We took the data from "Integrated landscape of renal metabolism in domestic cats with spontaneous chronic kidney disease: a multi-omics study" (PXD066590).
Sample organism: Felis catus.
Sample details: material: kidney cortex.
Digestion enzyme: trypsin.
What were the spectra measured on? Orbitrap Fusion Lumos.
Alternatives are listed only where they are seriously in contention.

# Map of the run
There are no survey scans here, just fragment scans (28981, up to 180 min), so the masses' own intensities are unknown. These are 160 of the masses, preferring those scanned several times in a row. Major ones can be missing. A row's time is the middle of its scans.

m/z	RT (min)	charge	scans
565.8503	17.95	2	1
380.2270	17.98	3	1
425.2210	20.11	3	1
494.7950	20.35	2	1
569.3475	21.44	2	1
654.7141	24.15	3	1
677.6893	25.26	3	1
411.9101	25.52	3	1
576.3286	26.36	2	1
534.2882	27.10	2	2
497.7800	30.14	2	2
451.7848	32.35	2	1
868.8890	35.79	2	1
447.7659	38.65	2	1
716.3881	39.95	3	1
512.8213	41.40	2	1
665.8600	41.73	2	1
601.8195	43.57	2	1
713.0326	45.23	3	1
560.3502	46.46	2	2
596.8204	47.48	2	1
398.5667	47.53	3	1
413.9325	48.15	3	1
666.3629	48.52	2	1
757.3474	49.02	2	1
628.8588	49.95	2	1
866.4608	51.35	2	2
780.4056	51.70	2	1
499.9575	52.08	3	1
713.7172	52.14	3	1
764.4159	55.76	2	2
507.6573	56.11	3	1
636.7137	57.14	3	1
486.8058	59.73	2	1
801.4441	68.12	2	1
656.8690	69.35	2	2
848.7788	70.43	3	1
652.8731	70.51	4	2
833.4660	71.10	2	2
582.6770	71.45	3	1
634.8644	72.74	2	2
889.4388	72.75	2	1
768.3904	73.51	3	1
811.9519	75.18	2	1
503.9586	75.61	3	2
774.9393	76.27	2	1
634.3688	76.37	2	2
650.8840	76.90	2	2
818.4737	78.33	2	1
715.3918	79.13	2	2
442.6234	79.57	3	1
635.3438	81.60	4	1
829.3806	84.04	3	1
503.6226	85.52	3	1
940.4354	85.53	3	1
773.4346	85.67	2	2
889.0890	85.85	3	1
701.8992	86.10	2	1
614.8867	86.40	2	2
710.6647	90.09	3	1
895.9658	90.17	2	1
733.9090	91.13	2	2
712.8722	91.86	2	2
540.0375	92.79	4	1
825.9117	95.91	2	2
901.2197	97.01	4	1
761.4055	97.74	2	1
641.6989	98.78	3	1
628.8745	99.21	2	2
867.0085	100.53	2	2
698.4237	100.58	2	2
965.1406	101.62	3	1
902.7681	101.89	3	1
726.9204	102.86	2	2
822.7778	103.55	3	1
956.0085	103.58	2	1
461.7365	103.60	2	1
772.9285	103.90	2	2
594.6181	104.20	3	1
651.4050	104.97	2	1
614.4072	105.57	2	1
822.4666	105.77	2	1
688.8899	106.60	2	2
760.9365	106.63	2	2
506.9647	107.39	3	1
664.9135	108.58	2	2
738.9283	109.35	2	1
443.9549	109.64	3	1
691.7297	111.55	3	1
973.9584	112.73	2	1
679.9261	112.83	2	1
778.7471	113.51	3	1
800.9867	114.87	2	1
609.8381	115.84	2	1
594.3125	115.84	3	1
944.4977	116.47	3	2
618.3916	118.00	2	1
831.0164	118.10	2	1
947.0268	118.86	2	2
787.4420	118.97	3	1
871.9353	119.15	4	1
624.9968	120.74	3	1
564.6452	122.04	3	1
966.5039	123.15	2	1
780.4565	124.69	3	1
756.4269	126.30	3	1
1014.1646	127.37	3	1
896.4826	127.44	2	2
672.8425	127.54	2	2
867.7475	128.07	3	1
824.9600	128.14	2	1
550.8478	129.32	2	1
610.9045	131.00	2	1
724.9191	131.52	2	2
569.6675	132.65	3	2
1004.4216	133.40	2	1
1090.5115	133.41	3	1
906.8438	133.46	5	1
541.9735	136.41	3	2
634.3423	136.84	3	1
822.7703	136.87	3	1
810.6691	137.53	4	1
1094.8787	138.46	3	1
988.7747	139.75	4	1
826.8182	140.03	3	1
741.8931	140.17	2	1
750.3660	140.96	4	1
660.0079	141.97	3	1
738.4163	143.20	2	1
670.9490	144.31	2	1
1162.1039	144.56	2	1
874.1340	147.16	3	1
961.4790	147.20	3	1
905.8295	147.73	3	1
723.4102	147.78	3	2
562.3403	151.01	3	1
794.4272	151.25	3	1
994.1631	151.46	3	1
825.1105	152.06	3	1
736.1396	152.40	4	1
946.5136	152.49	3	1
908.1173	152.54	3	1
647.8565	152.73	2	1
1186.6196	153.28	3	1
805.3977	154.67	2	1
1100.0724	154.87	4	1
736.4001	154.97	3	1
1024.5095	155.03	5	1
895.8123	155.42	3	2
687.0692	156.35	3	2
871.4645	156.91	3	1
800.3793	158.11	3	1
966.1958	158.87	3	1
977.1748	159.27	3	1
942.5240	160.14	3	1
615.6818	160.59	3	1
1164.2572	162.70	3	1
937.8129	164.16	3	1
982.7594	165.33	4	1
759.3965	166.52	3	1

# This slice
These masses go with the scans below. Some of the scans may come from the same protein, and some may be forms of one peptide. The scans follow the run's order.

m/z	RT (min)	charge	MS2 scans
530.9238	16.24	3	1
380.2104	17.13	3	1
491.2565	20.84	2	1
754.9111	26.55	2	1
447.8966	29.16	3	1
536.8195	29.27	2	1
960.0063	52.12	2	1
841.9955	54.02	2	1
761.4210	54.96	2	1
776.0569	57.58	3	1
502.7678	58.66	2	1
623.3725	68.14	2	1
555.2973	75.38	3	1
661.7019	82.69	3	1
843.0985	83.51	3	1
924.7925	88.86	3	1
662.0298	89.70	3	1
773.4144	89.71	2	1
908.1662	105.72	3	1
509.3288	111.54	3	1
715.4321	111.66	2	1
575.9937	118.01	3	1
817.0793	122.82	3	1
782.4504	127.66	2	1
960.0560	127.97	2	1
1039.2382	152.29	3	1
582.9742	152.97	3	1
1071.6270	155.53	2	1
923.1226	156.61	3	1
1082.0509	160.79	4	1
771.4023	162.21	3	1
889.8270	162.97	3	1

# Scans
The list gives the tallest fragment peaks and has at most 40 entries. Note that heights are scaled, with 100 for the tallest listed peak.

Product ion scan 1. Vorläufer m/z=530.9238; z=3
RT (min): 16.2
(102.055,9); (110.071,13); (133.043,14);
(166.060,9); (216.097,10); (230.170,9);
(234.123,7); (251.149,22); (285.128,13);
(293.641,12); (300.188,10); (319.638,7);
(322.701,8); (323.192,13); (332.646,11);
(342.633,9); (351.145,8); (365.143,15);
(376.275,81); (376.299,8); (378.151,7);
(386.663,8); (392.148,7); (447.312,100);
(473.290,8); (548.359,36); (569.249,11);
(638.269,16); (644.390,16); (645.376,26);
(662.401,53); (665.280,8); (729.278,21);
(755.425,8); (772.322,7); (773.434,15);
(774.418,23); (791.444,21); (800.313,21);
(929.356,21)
Fragment matches: 376.275 y1 +K[TMT6plex], 447.312 y2 +A, 548.359 y3 +T, 662.401 y4 +N, 791.444 y5 +E, 251.149 b2 +IH, 569.249 b5 +M[Oxidation]GN, 285.128 b5²⁺, 729.278 b6 +C[Carbamidomethyl], 365.143 b6²⁺, 800.313 b7 +A, 929.356 b8 +E, 644.390 y4-H2O, 645.376 y4-NH3, 322.701 y4-H2O²⁺, 323.192 y4-NH3²⁺, 773.434 y5-H2O, 774.418 y5-NH3, 665.280 b6-CH4SO, 392.148 b7-NH3²⁺, 772.322 a7, 216.097 internal-NT, 102.055 Imm-E, 110.071 Imm-H, 133.043 Imm-C(cam), 230.170 whole tag
Putative peptide: IHM[Oxidation]GNC[Carbamidomethyl]AENTAK[TMT6plex]
Posterior probability: 99%
Protein: Acetyl-CoA acetyltransferase, mitochondrial (ACAT1, A0ABI7XE45)

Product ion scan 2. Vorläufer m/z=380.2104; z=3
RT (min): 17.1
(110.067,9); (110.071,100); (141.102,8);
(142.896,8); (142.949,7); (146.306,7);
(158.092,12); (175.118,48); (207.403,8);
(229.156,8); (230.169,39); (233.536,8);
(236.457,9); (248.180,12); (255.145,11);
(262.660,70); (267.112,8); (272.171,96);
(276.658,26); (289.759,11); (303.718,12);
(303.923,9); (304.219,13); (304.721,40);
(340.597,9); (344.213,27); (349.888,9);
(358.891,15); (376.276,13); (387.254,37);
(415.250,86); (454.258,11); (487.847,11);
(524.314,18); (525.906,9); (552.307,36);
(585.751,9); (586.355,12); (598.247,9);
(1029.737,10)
Fragment matches: 175.118 y1 +R, 272.171 y2 +P, 344.213 b1 +[TMT6plex]-N, 415.250 b2 +A, 552.307 b3 +H, 276.658 b3²⁺, 158.092 y1-NH3, 255.145 y2-NH3, 387.254 a2, 524.314 a3, 110.071 Imm-H, 230.169 whole tag
Putative peptide: [TMT6plex]-NAHVTDPR
Posterior probability: 50%
Protein: NADH dehydrogenase [ubiquinone] 1 alpha subcomplex subunit 6 (NDUFA6, A0ABI7ZHZ0), if the peptide is right

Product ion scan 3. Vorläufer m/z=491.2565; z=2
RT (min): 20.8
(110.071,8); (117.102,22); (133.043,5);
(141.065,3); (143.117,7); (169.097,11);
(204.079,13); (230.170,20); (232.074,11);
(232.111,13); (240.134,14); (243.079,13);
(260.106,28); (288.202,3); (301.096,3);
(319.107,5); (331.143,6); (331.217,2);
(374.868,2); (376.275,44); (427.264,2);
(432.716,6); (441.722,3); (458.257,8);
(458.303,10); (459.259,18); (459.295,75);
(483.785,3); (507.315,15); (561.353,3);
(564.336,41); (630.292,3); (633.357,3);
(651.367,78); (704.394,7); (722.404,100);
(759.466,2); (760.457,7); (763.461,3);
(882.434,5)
Fragment matches: 376.275 y1 +K[TMT6plex], 507.315 y2 +M, 564.336 y3 +G, 651.367 y4 +S, 722.404 y5 +A, 882.434 y6 +C[Carbamidomethyl], 441.722 y6²⁺, 260.106 b2 +VC[Carbamidomethyl], 331.143 b3 +A, 633.357 y4-H2O, 704.394 y5-H2O, 432.716 y6-H2O²⁺, 232.111 a2, 204.079 internal-C[Carbamidomethyl]A-CO, 232.074 internal-C[Carbamidomethyl]A, 301.096 internal-C[Carbamidomethyl]AS-H2O, 319.107 internal-C[Carbamidomethyl]AS, 133.043 Imm-C(cam), 230.170 whole tag
Putative peptide: VC[Carbamidomethyl]ASGMK[TMT6plex]
Posterior probability: 99%
Protein: Acetyl-CoA acetyltransferase, mitochondrial (ACAT1, A0ABI7XE45)

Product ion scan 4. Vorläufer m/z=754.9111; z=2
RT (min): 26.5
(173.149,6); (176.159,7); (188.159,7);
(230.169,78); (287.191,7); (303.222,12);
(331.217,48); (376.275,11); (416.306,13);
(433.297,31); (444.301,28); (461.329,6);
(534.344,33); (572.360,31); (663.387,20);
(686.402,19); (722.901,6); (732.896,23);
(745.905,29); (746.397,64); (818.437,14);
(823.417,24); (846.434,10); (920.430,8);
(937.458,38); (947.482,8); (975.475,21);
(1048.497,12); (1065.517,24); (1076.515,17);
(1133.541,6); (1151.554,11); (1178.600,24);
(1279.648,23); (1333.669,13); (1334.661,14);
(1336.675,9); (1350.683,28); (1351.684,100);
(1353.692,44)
Fragment matches: 376.275 y1 +K[TMT6plex], 433.297 y2 +G, 534.344 y3 +T, 663.387 y4 +E, 823.417 y5 +C[Carbamidomethyl], 937.458 y6 +N, 1065.517 y7 +Q, 1178.600 y8 +L, 331.217 b1 +[TMT6plex]-T, 444.301 b2 +L, 572.360 b3 +Q, 686.402 b4 +N, 846.434 b5 +C[Carbamidomethyl], 975.475 b6 +E, 1076.515 b7 +T, 1133.541 b8 +G, 920.430 y6-NH3, 1048.497 y7-NH3, 303.222 a1, 416.306 a2, 818.437 a5, 947.482 a6, 745.905 precursor-H2O²⁺, 746.397 precursor-NH3²⁺, 230.169 whole tag
Putative peptide: [TMT6plex]-TLQNC[Carbamidomethyl]ETGK[TMT6plex]
Posterior probability: 99%
Protein: Macro domain-containing protein (MACROD1, A0ABI8AKX7)

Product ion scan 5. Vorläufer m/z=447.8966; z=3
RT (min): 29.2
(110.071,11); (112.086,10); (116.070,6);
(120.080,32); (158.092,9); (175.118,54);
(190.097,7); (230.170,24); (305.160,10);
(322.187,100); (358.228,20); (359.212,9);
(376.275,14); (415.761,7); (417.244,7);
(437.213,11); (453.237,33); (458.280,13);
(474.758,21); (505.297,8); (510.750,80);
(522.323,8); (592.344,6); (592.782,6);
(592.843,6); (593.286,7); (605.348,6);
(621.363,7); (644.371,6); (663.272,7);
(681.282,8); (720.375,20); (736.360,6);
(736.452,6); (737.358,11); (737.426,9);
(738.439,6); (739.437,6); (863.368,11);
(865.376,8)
Fragment matches: 175.118 y1 +R, 322.187 y2 +F, 437.213 y3 +D, 681.282 y5 +ED, 358.228 b1 +[TMT6plex]-Q, 505.297 b2 +F, 453.237 b5²⁺ +RED, 510.750 b6²⁺ +D, 158.092 y1-NH3, 305.160 y2-NH3, 663.272 y5-H2O, 644.371 b3-NH3, 112.086 Imm-R-NH3, 120.080 Imm-F, 230.170 whole tag
Putative peptide: [TMT6plex]-QFREDDFR
Posterior probability: 99%
Protein: Serine hydroxymethyltransferase (SHMT2, A0ABI7YGU1)

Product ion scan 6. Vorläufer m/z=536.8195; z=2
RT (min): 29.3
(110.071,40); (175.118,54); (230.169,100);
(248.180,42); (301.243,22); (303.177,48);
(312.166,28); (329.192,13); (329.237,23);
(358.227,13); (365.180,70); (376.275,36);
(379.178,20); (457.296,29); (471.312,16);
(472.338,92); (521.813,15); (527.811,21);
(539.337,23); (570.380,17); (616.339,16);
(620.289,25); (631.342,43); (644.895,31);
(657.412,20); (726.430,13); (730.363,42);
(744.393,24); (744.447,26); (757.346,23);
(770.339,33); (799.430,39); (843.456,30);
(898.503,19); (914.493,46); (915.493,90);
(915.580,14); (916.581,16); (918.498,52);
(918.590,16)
Fragment matches: 175.118 y1 +R, 329.192 y3 +PG, 616.339 y6 +LSS, 744.393 y7 +Q, 329.237 b1 +[TMT6plex]-V, 457.296 b2 +Q, 570.380 b3 +L, 657.412 b4 +S, 744.447 b5 +S, 312.166 y3-NH3, 726.430 b5-H2O, 301.243 a1, 527.811 precursor-H2O²⁺, 230.169 whole tag
Putative peptide: [TMT6plex]-VQLSSPGR
Posterior probability: 99%
Protein: Glycoside hydrolase family 38 central domain-containing protein (MAN2C1, A0ABI7ZX74)

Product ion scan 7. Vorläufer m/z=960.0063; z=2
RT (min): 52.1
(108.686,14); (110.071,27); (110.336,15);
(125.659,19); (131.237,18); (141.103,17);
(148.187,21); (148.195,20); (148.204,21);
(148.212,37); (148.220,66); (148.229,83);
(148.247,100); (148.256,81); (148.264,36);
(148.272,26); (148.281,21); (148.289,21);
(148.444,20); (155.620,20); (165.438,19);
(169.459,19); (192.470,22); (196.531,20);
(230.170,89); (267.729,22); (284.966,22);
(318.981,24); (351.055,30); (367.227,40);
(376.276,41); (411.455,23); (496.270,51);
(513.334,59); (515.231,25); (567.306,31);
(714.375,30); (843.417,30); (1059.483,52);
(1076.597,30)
Fragment matches: 376.276 y1 +K[TMT6plex], 513.334 y2 +H, 1076.597 y7, 367.227 b1 +[TMT6plex]-H, 496.270 b2 +E, 567.306 b3 +A, 714.375 b4 +F, 843.417 b5 +E, 1059.483 b7 +TD, 110.071 Imm-H, 230.170 whole tag
Putative peptide: [TMT6plex]-HEAFETDFTVHK[TMT6plex]
Posterior probability: 99%
Protein: Spectrin alpha, non-erythrocytic 1 (SPTAN1, A0ABI8AFX9)

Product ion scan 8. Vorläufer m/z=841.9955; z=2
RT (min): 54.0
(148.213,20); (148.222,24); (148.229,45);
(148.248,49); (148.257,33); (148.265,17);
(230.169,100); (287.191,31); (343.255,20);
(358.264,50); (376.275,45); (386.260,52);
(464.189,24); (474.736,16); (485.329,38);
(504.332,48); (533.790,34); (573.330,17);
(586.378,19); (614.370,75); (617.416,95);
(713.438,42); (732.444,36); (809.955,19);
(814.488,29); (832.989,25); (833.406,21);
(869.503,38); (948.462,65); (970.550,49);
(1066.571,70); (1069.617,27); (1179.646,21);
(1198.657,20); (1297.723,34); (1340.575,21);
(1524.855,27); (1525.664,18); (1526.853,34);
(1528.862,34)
Fragment matches: 376.275 y1 +K[TMT6plex], 504.332 y2 +Q, 617.416 y3 +L, 732.444 y4 +D, 869.503 y5 +H, 970.550 y6 +T, 1069.617 y7 +V, 1198.657 y8 +E, 1297.723 y9 +V, 287.191 b1 +[TMT6plex]-G, 386.260 b2 +V, 485.329 b3 +V, 614.370 b4 +E, 713.438 b5 +V, 814.488 b6 +T, 1066.571 b8 +HD, 533.790 b8²⁺, 1179.646 b9 +L, 358.264 a2, 586.378 a4, 832.989 precursor-H2O²⁺, 230.169 whole tag
Putative peptide: [TMT6plex]-GVVEVTHDLQK[TMT6plex]
Posterior probability: 99%
Protein: Serpin H1 (SERPINH1, A0ABI7YBK5)

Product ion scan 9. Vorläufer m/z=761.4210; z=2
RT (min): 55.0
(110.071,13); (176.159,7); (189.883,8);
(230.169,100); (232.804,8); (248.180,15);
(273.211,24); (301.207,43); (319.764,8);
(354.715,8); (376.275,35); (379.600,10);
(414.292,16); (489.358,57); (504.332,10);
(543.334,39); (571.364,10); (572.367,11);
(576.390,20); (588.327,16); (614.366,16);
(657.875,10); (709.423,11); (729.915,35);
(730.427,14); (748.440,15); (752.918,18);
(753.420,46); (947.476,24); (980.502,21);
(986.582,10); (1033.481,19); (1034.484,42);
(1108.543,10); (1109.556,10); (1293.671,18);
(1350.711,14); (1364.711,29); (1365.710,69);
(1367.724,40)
Fragment matches: 376.275 y1 +K[TMT6plex], 489.358 y2 +L, 748.440 y5 +SGD, 1108.543 y8 +EAC[Carbamidomethyl], 301.207 b1 +[TMT6plex]-A, 414.292 b2 +L, 543.334 b3 +E, 614.366 b4 +A, 1033.481 b8, 730.427 y5-H2O, 273.211 a1, 230.169 whole tag, 1109.556 y8+i
Putative peptide: [TMT6plex]-ALEAC[Carbamidomethyl]SGDLK[TMT6plex]
Posterior probability: 99%
Protein: Elongation factor Ts, mitochondrial (TSFM, A0ABI7X906)

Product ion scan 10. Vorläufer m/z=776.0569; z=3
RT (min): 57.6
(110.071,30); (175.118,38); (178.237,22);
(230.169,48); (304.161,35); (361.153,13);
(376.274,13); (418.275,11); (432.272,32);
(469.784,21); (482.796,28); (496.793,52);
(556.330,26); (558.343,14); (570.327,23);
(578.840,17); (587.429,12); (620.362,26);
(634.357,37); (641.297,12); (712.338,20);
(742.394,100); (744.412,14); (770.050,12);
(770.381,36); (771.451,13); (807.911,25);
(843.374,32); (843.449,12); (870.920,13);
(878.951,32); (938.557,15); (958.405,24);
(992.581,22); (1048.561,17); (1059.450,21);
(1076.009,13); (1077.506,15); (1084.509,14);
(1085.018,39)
Fragment matches: 175.118 y1 +R, 304.161 y2 +E, 641.297 y5 +AHE, 712.338 y6 +A, 843.374 y7 +M, 958.405 y8 +D, 1059.450 y9 +T, 587.429 b1 +[TMT6plex]-K[TMT6plex], 432.272 b3²⁺ +FE, 992.581 b4 +E, 496.793 b4²⁺, 570.327 b5²⁺ +F, 634.357 b6²⁺ +Q, 742.394 b8²⁺ +TD, 807.911 b9²⁺ +M, 878.951 b11²⁺ +AA, 770.050 precursor-H2O³⁺, 770.381 precursor-NH3³⁺, 110.071 Imm-H, 230.169 whole tag
Putative peptide: [TMT6plex]-K[TMT6plex]FEEFQTDMAAHEER
Posterior probability: 99%
Protein: Spectrin alpha, non-erythrocytic 1 (SPTAN1, A0ABI8AFX9)

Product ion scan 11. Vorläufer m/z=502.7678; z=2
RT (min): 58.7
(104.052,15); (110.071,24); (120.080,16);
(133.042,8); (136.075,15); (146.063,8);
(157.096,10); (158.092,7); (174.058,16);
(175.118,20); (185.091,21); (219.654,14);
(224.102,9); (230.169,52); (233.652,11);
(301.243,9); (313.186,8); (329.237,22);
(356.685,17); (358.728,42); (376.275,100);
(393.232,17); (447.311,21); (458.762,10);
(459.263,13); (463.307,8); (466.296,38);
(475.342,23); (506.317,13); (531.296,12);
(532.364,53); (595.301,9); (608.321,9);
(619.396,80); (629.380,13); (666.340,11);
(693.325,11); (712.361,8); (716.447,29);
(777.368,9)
Fragment matches: 376.275 y1 +K[TMT6plex], 475.342 y2 +V, 532.364 y3 +G, 619.396 y4 +S, 716.447 y5 +P, 358.728 y5²⁺, 174.058 b1 +[Acetyl]-M, 146.063 a1, 157.096 internal-GV, 185.091 internal-PS, 104.052 Imm-M, 230.169 whole tag
Putative peptide: [Acetyl]-MDPSGVK[TMT6plex]
Posterior probability: 99%
Protein: Spectrin alpha, non-erythrocytic 1 (SPTAN1, A0ABI8AFX9)

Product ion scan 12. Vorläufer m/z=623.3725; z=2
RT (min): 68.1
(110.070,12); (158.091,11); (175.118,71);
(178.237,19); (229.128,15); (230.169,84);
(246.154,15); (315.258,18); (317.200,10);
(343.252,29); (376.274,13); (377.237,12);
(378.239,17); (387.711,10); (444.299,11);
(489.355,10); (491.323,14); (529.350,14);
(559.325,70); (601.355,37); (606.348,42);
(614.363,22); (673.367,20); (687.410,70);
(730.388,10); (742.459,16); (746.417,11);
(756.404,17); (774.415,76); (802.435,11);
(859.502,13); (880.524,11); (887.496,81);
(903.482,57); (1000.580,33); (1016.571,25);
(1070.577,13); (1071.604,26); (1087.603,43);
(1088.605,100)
Fragment matches: 175.118 y1 +R, 246.154 y2 +A, 687.410 y6, 802.435 y7 +D, 903.482 y8 +T, 343.252 b1 +[TMT6plex]-L, 444.299 b2 +T, 559.325 b3 +D, 673.367 b4 +N, 774.415 b5 +T, 887.496 b6 +L, 1000.580 b7 +I, 158.091 y1-NH3, 229.128 y2-NH3, 756.404 b5-H2O, 315.258 a1, 746.417 a5, 859.502 a6, 614.363 precursor-H2O²⁺, 230.169 whole tag
Putative peptide: [TMT6plex]-LTDNTLIAR
Posterior probability: 99%
Protein: Large ribosomal subunit protein uL30 (RPL7, A0ABI7W764)

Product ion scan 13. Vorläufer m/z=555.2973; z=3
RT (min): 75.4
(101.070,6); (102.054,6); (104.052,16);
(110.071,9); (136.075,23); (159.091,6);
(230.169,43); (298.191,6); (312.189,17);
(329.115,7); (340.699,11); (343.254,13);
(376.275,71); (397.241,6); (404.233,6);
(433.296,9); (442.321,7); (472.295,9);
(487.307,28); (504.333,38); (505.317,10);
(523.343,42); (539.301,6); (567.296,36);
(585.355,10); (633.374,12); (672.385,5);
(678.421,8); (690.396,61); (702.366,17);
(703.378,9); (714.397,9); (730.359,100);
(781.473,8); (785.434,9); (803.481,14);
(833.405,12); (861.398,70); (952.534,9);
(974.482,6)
Fragment matches: 376.275 y1 +K[TMT6plex], 504.333 y2 +Q, 633.374 y3 +E, 690.396 y4 +G, 803.481 y5 +I, 404.233 b2 +[TMT6plex]-SS, 567.296 b3 +Y, 730.359 b4 +Y, 861.398 b5 +M, 974.482 b6 +I, 487.307 y2-NH3, 672.385 y4-H2O, 539.301 a3, 702.366 a4, 833.405 a5, 101.070 Imm-Q, 102.054 Imm-E, 104.052 Imm-M, 136.075 Imm-Y, 230.169 whole tag
Putative peptide: [TMT6plex]-SSYYMIGEQK[TMT6plex]
Posterior probability: 99%
Protein: Nicotinamide N-methyltransferase (NNMT, A0ABI7ZDY4)

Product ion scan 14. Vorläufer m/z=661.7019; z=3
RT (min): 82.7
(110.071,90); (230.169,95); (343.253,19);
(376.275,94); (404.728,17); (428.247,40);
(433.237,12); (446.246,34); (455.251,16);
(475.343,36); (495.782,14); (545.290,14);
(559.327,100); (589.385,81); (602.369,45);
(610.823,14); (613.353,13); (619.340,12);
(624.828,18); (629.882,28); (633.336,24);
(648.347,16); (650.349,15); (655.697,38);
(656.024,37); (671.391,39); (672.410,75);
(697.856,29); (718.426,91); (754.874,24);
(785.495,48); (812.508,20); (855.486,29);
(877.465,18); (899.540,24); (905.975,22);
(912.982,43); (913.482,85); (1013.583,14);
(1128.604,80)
Fragment matches: 376.275 y1 +K[TMT6plex], 475.343 y2 +V, 589.385 y3 +N, 718.426 y4 +E, 855.486 y5 +H, 428.247 y5²⁺, 343.253 b1 +[TMT6plex]-L, 559.327 b3 +TD, 672.410 b4 +I, 785.495 b5 +I, 899.540 b6 +N, 1013.583 b7 +N, 1128.604 b8 +D, 633.336 b9²⁺ +H, 697.856 b10²⁺ +E, 754.874 b11²⁺ +N, 624.828 b9-NH3²⁺, 655.697 precursor-H2O³⁺, 656.024 precursor-NH3³⁺, 110.071 Imm-H, 230.169 whole tag
Putative peptide: [TMT6plex]-LTDIINNDHENVK[TMT6plex]
Posterior probability: 99%
Protein: Glycerol-3-phosphate dehydrogenase [NAD(+)] (GPD1L, A0ABI7WYZ4)

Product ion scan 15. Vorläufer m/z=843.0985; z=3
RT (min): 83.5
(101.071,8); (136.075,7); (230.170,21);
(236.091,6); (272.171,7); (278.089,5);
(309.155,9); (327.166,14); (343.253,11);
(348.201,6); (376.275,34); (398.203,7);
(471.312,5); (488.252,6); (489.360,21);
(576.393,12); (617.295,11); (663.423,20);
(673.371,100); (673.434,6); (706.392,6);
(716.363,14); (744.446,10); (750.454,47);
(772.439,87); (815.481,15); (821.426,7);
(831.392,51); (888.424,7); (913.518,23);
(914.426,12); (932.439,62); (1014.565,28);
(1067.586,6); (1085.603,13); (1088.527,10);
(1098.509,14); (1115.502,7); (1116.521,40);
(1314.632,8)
Fragment matches: 376.275 y1 +K[TMT6plex], 489.360 y2 +L, 576.393 y3 +S, 663.423 y4 +S, 750.454 y5 +S, 913.518 y6 +Y, 1014.565 y7 +T, 1085.603 y8 +A, 488.252 b2 +[TMT6plex]-EE, 617.295 b3 +E, 716.363 b4 +V, 831.392 b5 +D, 932.439 b6 +T, 1116.521 b8 +PS, 1314.632 b10 +PT, 1067.586 y8-H2O, 914.426 b6-H2O, 1098.509 b8-H2O, 1088.527 a8, 309.155 internal-PTQ-H2O, 327.166 internal-PTQ, 398.203 internal-PTQA, 101.071 Imm-Q, 136.075 Imm-Y, 230.170 whole tag
Putative peptide: [TMT6plex]-EEEVDTPSPTQATYSSSLK[TMT6plex]
Posterior probability: 99%
Protein: Ladinin 1 (LAD1, A0ABI7W7V4)

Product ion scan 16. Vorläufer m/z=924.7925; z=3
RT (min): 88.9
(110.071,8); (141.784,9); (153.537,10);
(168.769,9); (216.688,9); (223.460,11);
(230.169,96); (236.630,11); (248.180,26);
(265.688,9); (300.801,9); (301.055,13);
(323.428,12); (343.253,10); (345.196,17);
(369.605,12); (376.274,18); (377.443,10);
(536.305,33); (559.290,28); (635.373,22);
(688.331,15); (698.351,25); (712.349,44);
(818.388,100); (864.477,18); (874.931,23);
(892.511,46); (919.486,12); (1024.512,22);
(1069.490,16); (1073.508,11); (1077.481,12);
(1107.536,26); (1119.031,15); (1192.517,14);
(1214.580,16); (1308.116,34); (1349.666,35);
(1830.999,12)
Fragment matches: 376.274 y1 +K[TMT6plex], 536.305 y2 +C[Carbamidomethyl], 635.373 y3 +V, 864.477 y6 +GTA, 1024.512 y7 +C[Carbamidomethyl], 1349.666 y10 +PDI, 919.486 y12²⁺ +MK[TMT6plex], 1107.536 y15²⁺ +EC[Carbamidomethyl]S, 1214.580 y17²⁺ +VD, 345.196 b1 +[TMT6plex]-D, 559.290 b3 +VD, 688.331 b4 +E, 712.349 b8²⁺, 818.388 b10²⁺ +PD, 874.931 b11²⁺ +I, 1069.490 b15²⁺, 1119.031 b16²⁺ +V, 230.169 whole tag
Putative peptide: [TMT6plex]-DVDEC[Carbamidomethyl]SMK[TMT6plex]PDIC[Carbamidomethyl]GTAVC[Carbamidomethyl]K[TMT6plex]
Posterior probability: 99%
Protein: Vitamin K-dependent protein S (PROS1, A0ABI7XN73)

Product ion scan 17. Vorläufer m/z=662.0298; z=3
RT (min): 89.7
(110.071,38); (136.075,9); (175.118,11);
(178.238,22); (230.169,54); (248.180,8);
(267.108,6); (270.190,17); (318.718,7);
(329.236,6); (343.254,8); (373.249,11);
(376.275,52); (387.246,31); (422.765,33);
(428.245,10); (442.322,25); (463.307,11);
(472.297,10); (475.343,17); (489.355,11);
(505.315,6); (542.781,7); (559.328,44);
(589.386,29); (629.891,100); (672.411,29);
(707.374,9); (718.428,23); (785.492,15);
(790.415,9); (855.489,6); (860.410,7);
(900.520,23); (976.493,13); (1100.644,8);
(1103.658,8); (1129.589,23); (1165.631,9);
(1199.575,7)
Compared with scan 14, the neutral mass is about 0.98 Da heavier. Shared peaks include that scan's b4, b5, y1, y2, y3, y4, y5 and y5²⁺. Shifted by that mass: that scan's b6 to 900.520, b8 to 1129.589.
Fragment matches: 376.275 y1 +K[TMT6plex], 475.343 y2 +V, 589.386 y3 +N, 718.428 y4 +E, 855.489 y5 +H, 428.245 y5²⁺, 542.781 y7²⁺ +ND, 1199.575 y8 +N[Deamidated], 343.254 b1 +[TMT6plex]-L, 559.328 b3 +TD, 672.411 b4 +I, 785.492 b5 +I, 900.520 b6 +N[Deamidated], 1129.589 b8 +ND, 267.108 internal-HE, 110.071 Imm-H, 230.169 whole tag
Putative peptide: [TMT6plex]-LTDIIN[Deamidated]NDHENVK[TMT6plex]
Posterior probability: 99%
Protein: Glycerol-3-phosphate dehydrogenase [NAD(+)] (GPD1L, A0ABI7WYZ4)

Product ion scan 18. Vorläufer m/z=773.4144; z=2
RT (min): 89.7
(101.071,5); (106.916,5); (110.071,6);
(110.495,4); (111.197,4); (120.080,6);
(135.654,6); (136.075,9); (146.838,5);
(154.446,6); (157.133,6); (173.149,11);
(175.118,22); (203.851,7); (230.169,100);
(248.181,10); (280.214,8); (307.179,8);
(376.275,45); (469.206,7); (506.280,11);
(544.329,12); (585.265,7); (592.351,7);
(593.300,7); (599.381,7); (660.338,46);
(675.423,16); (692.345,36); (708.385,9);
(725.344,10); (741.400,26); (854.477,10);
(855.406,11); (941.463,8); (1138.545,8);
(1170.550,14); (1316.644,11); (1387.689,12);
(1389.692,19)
Fragment matches: 376.275 y1 +K[TMT6plex], 592.351 y3 +TD, 854.477 y5 +YV, 506.280 b2 +[TMT6plex]-FE, 692.345 b4 +AD, 855.406 b5 +Y, 1170.550 b8 +VTD, 120.080 Imm-F, 136.075 Imm-Y, 230.169 whole tag
Putative peptide: [TMT6plex]-FEADYVTDK[TMT6plex]
Posterior probability: 98%
Protein: Motile sperm domain containing 2 (MOSPD2, A0ABI7VZE0)

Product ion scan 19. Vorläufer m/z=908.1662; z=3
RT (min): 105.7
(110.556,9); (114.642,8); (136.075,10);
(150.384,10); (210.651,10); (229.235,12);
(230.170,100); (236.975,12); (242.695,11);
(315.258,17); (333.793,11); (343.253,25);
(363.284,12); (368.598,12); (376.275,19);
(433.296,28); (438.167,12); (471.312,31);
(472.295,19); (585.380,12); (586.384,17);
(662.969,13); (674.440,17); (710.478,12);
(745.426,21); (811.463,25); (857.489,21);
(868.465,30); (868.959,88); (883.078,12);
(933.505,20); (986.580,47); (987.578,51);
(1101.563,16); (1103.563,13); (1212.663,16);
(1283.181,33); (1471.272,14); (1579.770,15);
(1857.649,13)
Fragment matches: 376.275 y1 +K[TMT6plex], 433.296 y2 +G, 674.440 y4 +LQ, 986.580 y7 +PTN, 811.463 y10²⁺ +YK[TMT6plex]D, 933.505 y12²⁺ +EN[Deamidated], 343.253 b1 +[TMT6plex]-L, 471.312 b2 +Q, 857.489 b6, 1101.563 b8 +EN[Deamidated], 868.959 b11²⁺ +YK[TMT6plex]D, 315.258 a1, 136.075 Imm-Y, 230.170 whole tag, 987.578 y7+i
Putative peptide: [TMT6plex]-LQIASDEN[Deamidated]YK[TMT6plex]DPTNLQGK[TMT6plex]
Posterior probability: 90%
Protein: Spectrin alpha, non-erythrocytic 1 (SPTAN1, A0ABI8AFX9)

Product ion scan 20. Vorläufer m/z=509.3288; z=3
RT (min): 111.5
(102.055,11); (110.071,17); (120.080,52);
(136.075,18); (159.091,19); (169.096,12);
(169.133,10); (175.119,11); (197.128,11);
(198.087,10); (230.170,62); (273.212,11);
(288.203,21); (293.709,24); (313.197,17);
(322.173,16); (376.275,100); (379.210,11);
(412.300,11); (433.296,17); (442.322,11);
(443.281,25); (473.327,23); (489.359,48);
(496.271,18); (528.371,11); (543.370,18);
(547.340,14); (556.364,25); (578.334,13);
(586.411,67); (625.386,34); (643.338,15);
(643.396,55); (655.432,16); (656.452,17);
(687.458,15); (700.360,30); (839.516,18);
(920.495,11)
Fragment matches: 376.275 y1 +K[TMT6plex], 489.359 y2 +L, 586.411 y3 +P, 293.709 y3²⁺, 687.458 y4 +T, 443.281 b2 +[TMT6plex]-VN, 556.364 b3 +L, 643.396 b4 +S, 839.516 b6 +PV, 625.386 b4-H2O, 528.371 a3, 169.133 internal-PV-CO, 197.128 internal-PV, 230.170 whole tag
Putative peptide: [TMT6plex]-VNLSPVTPLK[TMT6plex]
Posterior probability: 99%
Protein: DUF4592 domain-containing protein (CRACD, A0ABI7VY43)

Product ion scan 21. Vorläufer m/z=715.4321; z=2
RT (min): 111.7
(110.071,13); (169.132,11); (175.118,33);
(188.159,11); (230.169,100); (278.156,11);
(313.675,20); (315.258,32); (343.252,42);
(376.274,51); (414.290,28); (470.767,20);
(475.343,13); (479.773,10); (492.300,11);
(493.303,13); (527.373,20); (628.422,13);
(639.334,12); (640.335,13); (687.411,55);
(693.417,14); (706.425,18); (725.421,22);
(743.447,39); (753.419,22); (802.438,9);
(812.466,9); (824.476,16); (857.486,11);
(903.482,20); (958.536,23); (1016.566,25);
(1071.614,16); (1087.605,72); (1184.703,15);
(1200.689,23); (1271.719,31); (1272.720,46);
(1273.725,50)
Compared with scan 12, this peptide measures about 184.12 Da heavier. Shared peaks include scan 12's b1, y1, y6, y7 and y8. Shifted by that mass: scan 12's b2 to 628.422 (b4 here), b3 to 743.447 (b5 here), b4 to 857.486 (b6 here), b5 to 958.536 (b7 here), b6 to 1071.614 (b8 here).
Fragment matches: 175.118 y1 +R, 687.411 y6, 802.438 y7 +D, 903.482 y8 +T, 1016.566 y9 +L, 1087.605 y10 +A, 343.252 b1 +[TMT6plex]-I, 414.290 b2 +A, 527.373 b3 +L, 628.422 b4 +T, 743.447 b5 +D, 857.486 b6 +N, 958.536 b7 +T, 1071.614 b8 +L, 1184.703 b9 +I, 315.258 a1, 706.425 precursor-H2O²⁺, 230.169 whole tag
Putative peptide: [TMT6plex]-IALTDNTLIAR
Posterior probability: 99%
Protein: Large ribosomal subunit protein uL30 (RPL7, A0ABI7W764)

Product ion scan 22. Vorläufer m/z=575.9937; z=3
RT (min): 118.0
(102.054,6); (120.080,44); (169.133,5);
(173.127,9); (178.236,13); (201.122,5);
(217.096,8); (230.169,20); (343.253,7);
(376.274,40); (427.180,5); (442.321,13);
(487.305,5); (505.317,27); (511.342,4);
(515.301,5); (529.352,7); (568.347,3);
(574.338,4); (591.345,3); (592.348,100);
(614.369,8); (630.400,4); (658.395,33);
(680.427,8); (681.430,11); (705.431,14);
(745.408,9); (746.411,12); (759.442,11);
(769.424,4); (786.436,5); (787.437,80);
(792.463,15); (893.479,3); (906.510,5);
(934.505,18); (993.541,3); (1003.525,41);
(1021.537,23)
Fragment matches: 376.274 y1 +K[TMT6plex], 505.317 y2 +E, 592.348 y3 +S, 705.431 y4 +I, 792.463 y5 +S, 343.253 b1 +[TMT6plex]-L, 442.321 b2 +V, 529.352 b3 +S, 658.395 b4 +E, 787.437 b5 +E, 934.505 b6 +F, 1021.537 b7 +S, 487.305 y2-H2O, 574.338 y3-H2O, 511.342 b3-H2O, 769.424 b5-H2O, 1003.525 b7-H2O, 630.400 a4, 759.442 a5, 906.510 a6, 993.541 a7, 173.127 internal-SI-CO, 201.122 internal-SI, 102.054 Imm-E, 120.080 Imm-F, 230.169 whole tag
Putative peptide: [TMT6plex]-LVSEEFSISEK[TMT6plex]
Posterior probability: 99%
Protein: Ladinin 1 (LAD1, A0ABI7W7V4)

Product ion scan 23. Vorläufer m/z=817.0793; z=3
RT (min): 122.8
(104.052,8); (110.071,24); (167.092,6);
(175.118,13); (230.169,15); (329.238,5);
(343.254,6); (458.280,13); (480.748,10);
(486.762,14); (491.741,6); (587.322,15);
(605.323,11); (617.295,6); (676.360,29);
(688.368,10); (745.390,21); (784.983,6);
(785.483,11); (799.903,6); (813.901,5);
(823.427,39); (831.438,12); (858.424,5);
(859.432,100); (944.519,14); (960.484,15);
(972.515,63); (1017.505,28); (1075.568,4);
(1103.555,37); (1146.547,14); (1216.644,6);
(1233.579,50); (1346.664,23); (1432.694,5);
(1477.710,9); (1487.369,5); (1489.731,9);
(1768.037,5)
Fragment matches: 175.118 y1 +R, 605.323 y5, 676.360 y6 +A, 823.427 y7 +F, 960.484 y8 +H, 480.748 y8²⁺, 1017.505 y9 +G, 1146.547 y10 +E, 1233.579 y11 +S, 617.295 y11²⁺, 1346.664 y12 +I, 1477.710 y13 +M, 343.254 b1 +[TMT6plex]-L, 458.280 b2 +D, 587.322 b3 +E, 688.368 b4 +T, 745.390 b5 +G, 859.432 b6 +N, 972.515 b7 +L, 1103.555 b8 +M, 1216.644 b9 +I, 1489.731 b12 +SEG, 813.901 b13²⁺ +H, 831.438 a6, 944.519 a7, 104.052 Imm-M, 110.071 Imm-H, 230.169 whole tag
Putative peptide: [TMT6plex]-LDETGNLMISEGHFASETIR
Posterior probability: 99%
Protein: Spectrin alpha, non-erythrocytic 1 (SPTAN1, A0ABI8AFX9)

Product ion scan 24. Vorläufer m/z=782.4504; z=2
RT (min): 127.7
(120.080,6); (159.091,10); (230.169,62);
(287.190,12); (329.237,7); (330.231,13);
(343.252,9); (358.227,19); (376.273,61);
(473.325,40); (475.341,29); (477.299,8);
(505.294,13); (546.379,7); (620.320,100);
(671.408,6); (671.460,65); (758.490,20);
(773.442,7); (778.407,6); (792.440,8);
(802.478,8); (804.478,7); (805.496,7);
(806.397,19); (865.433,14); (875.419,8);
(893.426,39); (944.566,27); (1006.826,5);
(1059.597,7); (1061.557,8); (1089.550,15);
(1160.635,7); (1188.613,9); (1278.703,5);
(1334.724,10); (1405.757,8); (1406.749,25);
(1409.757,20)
Fragment matches: 376.273 y1 +K[TMT6plex], 475.341 y2 +V, 671.460 y4 +PV, 758.490 y5 +S, 944.566 y6 +W, 1059.597 y7 +D, 287.190 b1 +[TMT6plex]-G, 358.227 b2 +A, 505.294 b3 +F, 620.320 b4 +D, 806.397 b5 +W, 893.426 b6 +S, 1089.550 b8 +PV, 1188.613 b9 +V, 875.419 b6-H2O, 330.231 a2, 477.299 a3, 778.407 a5, 865.433 a6, 1061.557 a8, 773.442 precursor-H2O²⁺, 120.080 Imm-F, 159.091 Imm-W, 230.169 whole tag
Putative peptide: [TMT6plex]-GAFDWSPVVK[TMT6plex]
Posterior probability: 99%
Protein: Nicotinamide N-methyltransferase (NNMT, A0ABI7ZDY4)

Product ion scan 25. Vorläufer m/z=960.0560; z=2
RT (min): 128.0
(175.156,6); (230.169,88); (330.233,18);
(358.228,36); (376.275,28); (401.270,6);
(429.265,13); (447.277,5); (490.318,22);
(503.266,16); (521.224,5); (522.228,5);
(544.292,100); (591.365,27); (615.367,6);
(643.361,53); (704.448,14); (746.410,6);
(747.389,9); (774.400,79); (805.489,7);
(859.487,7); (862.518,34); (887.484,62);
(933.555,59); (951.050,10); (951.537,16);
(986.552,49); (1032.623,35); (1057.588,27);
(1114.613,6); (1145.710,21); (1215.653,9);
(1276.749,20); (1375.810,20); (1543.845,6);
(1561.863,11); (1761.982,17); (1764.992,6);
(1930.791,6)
Fragment matches: 376.275 y1 +K[TMT6plex], 490.318 y2 +N, 591.365 y3 +T, 704.448 y4 +L, 805.489 y5 +T, 862.518 y6 +G, 933.555 y7 +A, 1032.623 y8 +V, 1145.710 y9 +I, 1276.749 y10 +M, 1375.810 y11 +V, 358.228 b1 +[TMT6plex]-Q, 429.265 b2 +A, 544.292 b3 +D, 643.361 b4 +V, 774.400 b5 +M, 887.484 b6 +I, 986.552 b7 +V, 1057.588 b8 +A, 1114.613 b9 +G, 1215.653 b10 +T, 1543.845 b13 +LTN, 330.233 a1, 401.270 a2, 615.367 a4, 746.410 a5, 859.487 a6, 951.050 precursor-H2O²⁺, 951.537 precursor-NH3²⁺, 230.169 whole tag
Putative peptide: [TMT6plex]-QADVMIVAGTLTNK[TMT6plex]
Posterior probability: 99%
Protein: NADH dehydrogenase [ubiquinone] iron-sulfur protein 7, mitochondrial (NDUFS7, A0ABI8A0B3)

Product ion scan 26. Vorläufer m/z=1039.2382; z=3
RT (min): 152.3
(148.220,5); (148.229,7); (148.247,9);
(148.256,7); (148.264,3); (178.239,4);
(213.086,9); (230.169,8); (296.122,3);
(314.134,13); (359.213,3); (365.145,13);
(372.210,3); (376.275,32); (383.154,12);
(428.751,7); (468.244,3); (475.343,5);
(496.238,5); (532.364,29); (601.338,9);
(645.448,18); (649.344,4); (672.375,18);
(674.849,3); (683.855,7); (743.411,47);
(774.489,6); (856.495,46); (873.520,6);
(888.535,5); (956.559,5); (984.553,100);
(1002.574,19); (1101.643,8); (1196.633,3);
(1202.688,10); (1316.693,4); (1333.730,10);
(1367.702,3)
Fragment matches: 376.275 y1 +K[TMT6plex], 475.343 y2 +V, 532.364 y3 +G, 645.448 y4 +I, 774.489 y5 +E, 888.535 y6 +N, 1002.574 y7 +N, 1101.643 y8 +V, 1202.688 y9 +T, 1333.730 y10 +M, 359.213 b1 +[TMT6plex]-E, 601.338 b3 +LE, 672.375 b4 +A, 743.411 b5 +A, 856.495 b6 +I, 984.553 b7 +Q, 1196.633 b9 +PD, 1316.693 y10-NH3, 956.559 a7, 213.086 internal-PD, 296.122 internal-PDT-H2O, 314.134 internal-PDT, 230.169 whole tag
Putative peptide: [TMT6plex]-ELEAAIQPDTSLVSVMTVNNEIGVK[TMT6plex]
Posterior probability: 99%
Protein: cysteine desulfurase (NFS1, A0ABI7ZVE7)

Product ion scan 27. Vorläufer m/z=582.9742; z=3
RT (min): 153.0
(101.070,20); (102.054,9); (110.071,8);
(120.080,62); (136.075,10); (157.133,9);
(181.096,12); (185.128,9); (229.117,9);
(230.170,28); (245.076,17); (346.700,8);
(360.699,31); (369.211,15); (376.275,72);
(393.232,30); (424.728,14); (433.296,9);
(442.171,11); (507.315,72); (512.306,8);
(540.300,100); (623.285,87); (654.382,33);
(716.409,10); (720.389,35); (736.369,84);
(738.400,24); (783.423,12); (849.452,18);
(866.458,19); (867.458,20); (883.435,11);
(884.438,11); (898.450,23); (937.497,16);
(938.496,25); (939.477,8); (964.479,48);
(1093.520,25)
Fragment matches: 376.275 y1 +K[TMT6plex], 507.315 y2 +M, 654.382 y3 +F, 783.423 y4 +E, 898.450 y5 +D, 393.232 b1 +[TMT6plex]-Y, 623.285 b3 +DD, 736.369 b4 +L, 849.452 b5 +I, 964.479 b6 +D, 1093.520 b7 +E, 229.117 internal-DL, 245.076 internal-DE, 102.054 Imm-E, 120.080 Imm-F, 136.075 Imm-Y, 230.170 whole tag
Putative peptide: [TMT6plex]-YDDLIDEFMK[TMT6plex]
Posterior probability: 99%
Protein: Malic enzyme (ME2, A0ABI7XDN3)

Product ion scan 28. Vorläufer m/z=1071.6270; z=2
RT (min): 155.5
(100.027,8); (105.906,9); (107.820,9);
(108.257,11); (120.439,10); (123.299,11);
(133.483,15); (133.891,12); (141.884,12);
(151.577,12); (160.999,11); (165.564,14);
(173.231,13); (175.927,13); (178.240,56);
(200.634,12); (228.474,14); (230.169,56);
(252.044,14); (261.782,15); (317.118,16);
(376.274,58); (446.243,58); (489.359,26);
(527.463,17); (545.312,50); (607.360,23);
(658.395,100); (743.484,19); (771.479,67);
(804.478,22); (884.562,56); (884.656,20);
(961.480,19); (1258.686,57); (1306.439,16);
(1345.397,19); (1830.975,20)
Fragment matches: 376.274 y1 +K[TMT6plex], 489.359 y2 +I, 804.478 y4 +EW, 1258.686 y8, 446.243 b2 +[TMT6plex]-TD, 545.312 b3 +V, 658.395 b4 +L, 771.479 b5 +I, 884.562 b6 +L, 743.484 a5, 230.169 whole tag
Putative peptide: [TMT6plex]-TDVLILPEEVEWIK[TMT6plex]
Posterior probability: 99%
Protein: Aminopeptidase (ERAP1, A0ABI7WVQ6)

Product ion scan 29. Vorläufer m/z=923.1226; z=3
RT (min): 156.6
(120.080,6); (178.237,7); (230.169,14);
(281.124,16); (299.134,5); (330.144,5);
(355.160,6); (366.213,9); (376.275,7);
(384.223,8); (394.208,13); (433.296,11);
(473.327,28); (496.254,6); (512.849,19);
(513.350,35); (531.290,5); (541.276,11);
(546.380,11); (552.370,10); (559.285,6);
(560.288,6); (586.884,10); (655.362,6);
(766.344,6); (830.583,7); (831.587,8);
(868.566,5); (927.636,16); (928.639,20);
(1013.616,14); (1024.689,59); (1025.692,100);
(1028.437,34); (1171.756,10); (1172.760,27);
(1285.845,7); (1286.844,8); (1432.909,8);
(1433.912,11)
Fragment matches: 376.275 y1 +K[TMT6plex], 433.296 y2 +G, 546.380 y3 +I, 1013.616 y7, 766.344 b4, 1028.437 b6 +FD, 120.080 Imm-F, 230.169 whole tag
Putative peptide: [TMT6plex]-YEEDFDPYSMFTPEQIIGK[TMT6plex]
Posterior probability: 90%
Protein: PDZ domain-containing protein (USH1C, A0ABI7XVH8)

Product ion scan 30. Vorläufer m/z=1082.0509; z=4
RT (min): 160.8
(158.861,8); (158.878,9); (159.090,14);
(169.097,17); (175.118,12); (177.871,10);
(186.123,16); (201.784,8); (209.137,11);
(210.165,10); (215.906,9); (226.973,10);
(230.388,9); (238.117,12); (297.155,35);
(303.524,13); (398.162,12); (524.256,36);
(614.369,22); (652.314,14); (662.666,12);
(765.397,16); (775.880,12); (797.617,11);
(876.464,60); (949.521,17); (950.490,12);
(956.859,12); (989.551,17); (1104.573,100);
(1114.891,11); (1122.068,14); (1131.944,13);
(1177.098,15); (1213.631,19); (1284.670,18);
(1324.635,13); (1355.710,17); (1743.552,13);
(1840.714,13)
Fragment matches: 175.118 y1 +R, 524.256 y4 +PHD, 652.314 y5 +Q, 765.397 y6 +L, 949.521 y8 +AL, 1213.631 y10 +YT, 1284.670 y11 +A, 1355.710 y12 +A, 614.369 b4, 876.464 b6 +FD, 989.551 b7 +L, 1104.573 b8 +D, 169.097 internal-PA, 297.155 internal-PAQ, 159.090 Imm-W
Putative peptide: [TMT6plex]-ALEAFDLDPAQWGVNVQPYSGSPANLAAYTALLQPHDR
Posterior probability: 90%
Protein: Serine hydroxymethyltransferase (SHMT2, A0ABI7YGU1)

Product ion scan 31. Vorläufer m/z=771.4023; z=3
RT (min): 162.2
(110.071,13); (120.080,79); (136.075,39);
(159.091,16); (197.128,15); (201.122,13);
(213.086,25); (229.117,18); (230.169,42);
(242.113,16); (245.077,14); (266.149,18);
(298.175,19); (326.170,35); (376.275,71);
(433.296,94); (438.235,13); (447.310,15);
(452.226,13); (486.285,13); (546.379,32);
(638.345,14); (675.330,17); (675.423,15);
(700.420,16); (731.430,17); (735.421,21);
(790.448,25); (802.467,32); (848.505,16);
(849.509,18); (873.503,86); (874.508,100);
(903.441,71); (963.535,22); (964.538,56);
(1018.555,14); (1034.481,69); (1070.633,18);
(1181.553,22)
Fragment matches: 376.275 y1 +K[TMT6plex], 433.296 y2 +G, 546.379 y3 +I, 675.423 y4 +E, 790.448 y5 +D, 1018.555 y7 +DL, 675.330 b4, 903.441 b6 +LD, 1034.481 b7 +M, 1181.553 b8 +F, 201.122 internal-DL-CO, 229.117 internal-DL, 245.077 internal-DE, 120.080 Imm-F, 230.169 whole tag
Putative peptide: [TMT6plex]-LGC[Carbamidomethyl]DLDMFLDLDEIGK[TMT6plex]
Posterior probability: 99%
Protein: Mitochondrial poly(A) polymerase (MTPAP, A0ABI7XKH5)

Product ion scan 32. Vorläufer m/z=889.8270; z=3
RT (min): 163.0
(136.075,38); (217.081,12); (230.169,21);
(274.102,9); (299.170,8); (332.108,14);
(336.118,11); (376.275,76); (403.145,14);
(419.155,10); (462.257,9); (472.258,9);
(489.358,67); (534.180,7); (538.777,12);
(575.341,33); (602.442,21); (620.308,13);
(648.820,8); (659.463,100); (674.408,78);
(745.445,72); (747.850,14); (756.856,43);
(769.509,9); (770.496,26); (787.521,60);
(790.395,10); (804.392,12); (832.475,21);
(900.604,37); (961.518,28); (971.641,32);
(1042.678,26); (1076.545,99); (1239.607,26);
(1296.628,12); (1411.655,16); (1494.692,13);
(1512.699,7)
Fragment matches: 376.275 y1 +K[TMT6plex], 489.358 y2 +L, 602.442 y3 +L, 659.463 y4 +G, 787.521 y5 +Q, 900.604 y6 +I, 971.641 y7 +A, 1042.678 y8 +A, 462.257 b2 +[TMT6plex]-MT, 575.341 b3 +L, 674.408 b4 +V, 745.445 b5 +A, 832.475 b6 +S, 961.518 b7 +E, 1076.545 b8 +D, 1239.607 b9 +Y, 1296.628 b10 +G, 1411.655 b11 +D, 1512.699 b12 +T, 770.496 y5-NH3, 1494.692 b12-H2O, 217.081 internal-SE, 274.102 internal-GDT, 299.170 internal-IQG, 332.108 internal-SED, 336.118 internal-DYG, 403.145 internal-ASED, 136.075 Imm-Y, 230.169 whole tag
Putative peptide: [TMT6plex]-MTLVASEDYGDTLAAIQGLLK[TMT6plex]
Posterior probability: 99%
Protein: Spectrin alpha, non-erythrocytic 1 (SPTAN1, A0ABI8AFX9)

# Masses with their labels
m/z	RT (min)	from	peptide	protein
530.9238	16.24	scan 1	IHM[Oxidation]GNC[Carbamidomethyl]AENTAK[TMT6plex]	ACAT1
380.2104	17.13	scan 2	[TMT6plex]-NAHVTDPR (uncertain)	NDUFA6, if the peptide is right
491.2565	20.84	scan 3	VC[Carbamidomethyl]ASGMK[TMT6plex]	ACAT1
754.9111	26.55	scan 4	[TMT6plex]-TLQNC[Carbamidomethyl]ETGK[TMT6plex]	MACROD1
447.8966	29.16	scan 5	[TMT6plex]-QFREDDFR	SHMT2
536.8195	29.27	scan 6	[TMT6plex]-VQLSSPGR	MAN2C1
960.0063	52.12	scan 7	[TMT6plex]-HEAFETDFTVHK[TMT6plex]	SPTAN1
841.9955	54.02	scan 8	[TMT6plex]-GVVEVTHDLQK[TMT6plex]	SERPINH1
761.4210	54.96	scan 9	[TMT6plex]-ALEAC[Carbamidomethyl]SGDLK[TMT6plex]	TSFM
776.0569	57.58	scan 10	[TMT6plex]-K[TMT6plex]FEEFQTDMAAHEER	SPTAN1
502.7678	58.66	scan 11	[Acetyl]-MDPSGVK[TMT6plex]	SPTAN1
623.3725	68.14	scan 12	[TMT6plex]-LTDNTLIAR	RPL7
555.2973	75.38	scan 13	[TMT6plex]-SSYYMIGEQK[TMT6plex]	NNMT
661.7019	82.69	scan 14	[TMT6plex]-LTDIINNDHENVK[TMT6plex]	GPD1L
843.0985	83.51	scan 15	[TMT6plex]-EEEVDTPSPTQATYSSSLK[TMT6plex]	LAD1
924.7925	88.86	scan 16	[TMT6plex]-DVDEC[Carbamidomethyl]SMK[TMT6plex]PDIC[Carbamidomethyl]GTAVC[Carbamidomethyl]K[TMT6plex]	PROS1
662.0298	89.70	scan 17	[TMT6plex]-LTDIIN[Deamidated]NDHENVK[TMT6plex]	GPD1L
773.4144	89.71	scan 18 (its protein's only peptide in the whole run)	[TMT6plex]-FEADYVTDK[TMT6plex]	MOSPD2 (rests on one peptide)
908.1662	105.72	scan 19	[TMT6plex]-LQIASDEN[Deamidated]YK[TMT6plex]DPTNLQGK[TMT6plex]	SPTAN1
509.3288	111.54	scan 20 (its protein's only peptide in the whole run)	[TMT6plex]-VNLSPVTPLK[TMT6plex]	CRACD (rests on one peptide)
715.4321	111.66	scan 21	[TMT6plex]-IALTDNTLIAR	RPL7
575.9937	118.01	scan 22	[TMT6plex]-LVSEEFSISEK[TMT6plex]	LAD1
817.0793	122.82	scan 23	[TMT6plex]-LDETGNLMISEGHFASETIR	SPTAN1
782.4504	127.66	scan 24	[TMT6plex]-GAFDWSPVVK[TMT6plex]	NNMT
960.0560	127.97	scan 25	[TMT6plex]-QADVMIVAGTLTNK[TMT6plex]	NDUFS7
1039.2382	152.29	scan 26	[TMT6plex]-ELEAAIQPDTSLVSVMTVNNEIGVK[TMT6plex]	NFS1
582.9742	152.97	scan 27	[TMT6plex]-YDDLIDEFMK[TMT6plex]	ME2
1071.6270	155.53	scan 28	[TMT6plex]-TDVLILPEEVEWIK[TMT6plex]	ERAP1
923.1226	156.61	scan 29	[TMT6plex]-YEEDFDPYSMFTPEQIIGK[TMT6plex]	USH1C
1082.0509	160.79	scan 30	[TMT6plex]-ALEAFDLDPAQWGVNVQPYSGSPANLAAYTALLQPHDR	SHMT2
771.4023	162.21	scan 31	[TMT6plex]-LGC[Carbamidomethyl]DLDMFLDLDEIGK[TMT6plex]	MTPAP
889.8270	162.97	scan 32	[TMT6plex]-MTLVASEDYGDTLAAIQGLLK[TMT6plex]	SPTAN1

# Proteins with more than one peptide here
- Scans 1 and 3: 2 peptides of Acetyl-CoA acetyltransferase, mitochondrial (ACAT1, A0ABI7XE45). These scans cover residues 125-131 and 191-202 of its 427 residues.
- Scans 5 and 30: 2 peptides of Serine hydroxymethyltransferase (SHMT2, A0ABI7YGU1). These scans cover residues 451-488 and 763-770 of its 832 residues.
- Scans 7, 10, 11, 19, 23 and 32: 6 peptides of Spectrin alpha, non-erythrocytic 1 (SPTAN1, A0ABI8AFX9). These scans cover residues 1-7, 64-81, 102-121, 190-204, 1890-1910 and 1912-1923 of its 2472 residues.
- Scans 12 and 21: 2 peptides of Large ribosomal subunit protein uL30 (RPL7, A0ABI7W764). These scans cover residues 171-181 of its 252 residues.
- Scans 13 and 24: 2 peptides of Nicotinamide N-methyltransferase (NNMT, A0ABI7ZDY4). These scans cover residues 102-111 and 200-209 of its 263 residues.
- Scans 15 and 22: 2 peptides of Ladinin 1 (LAD1, A0ABI7W7V4). These scans cover residues 190-200 and 341-359 of its 636 residues.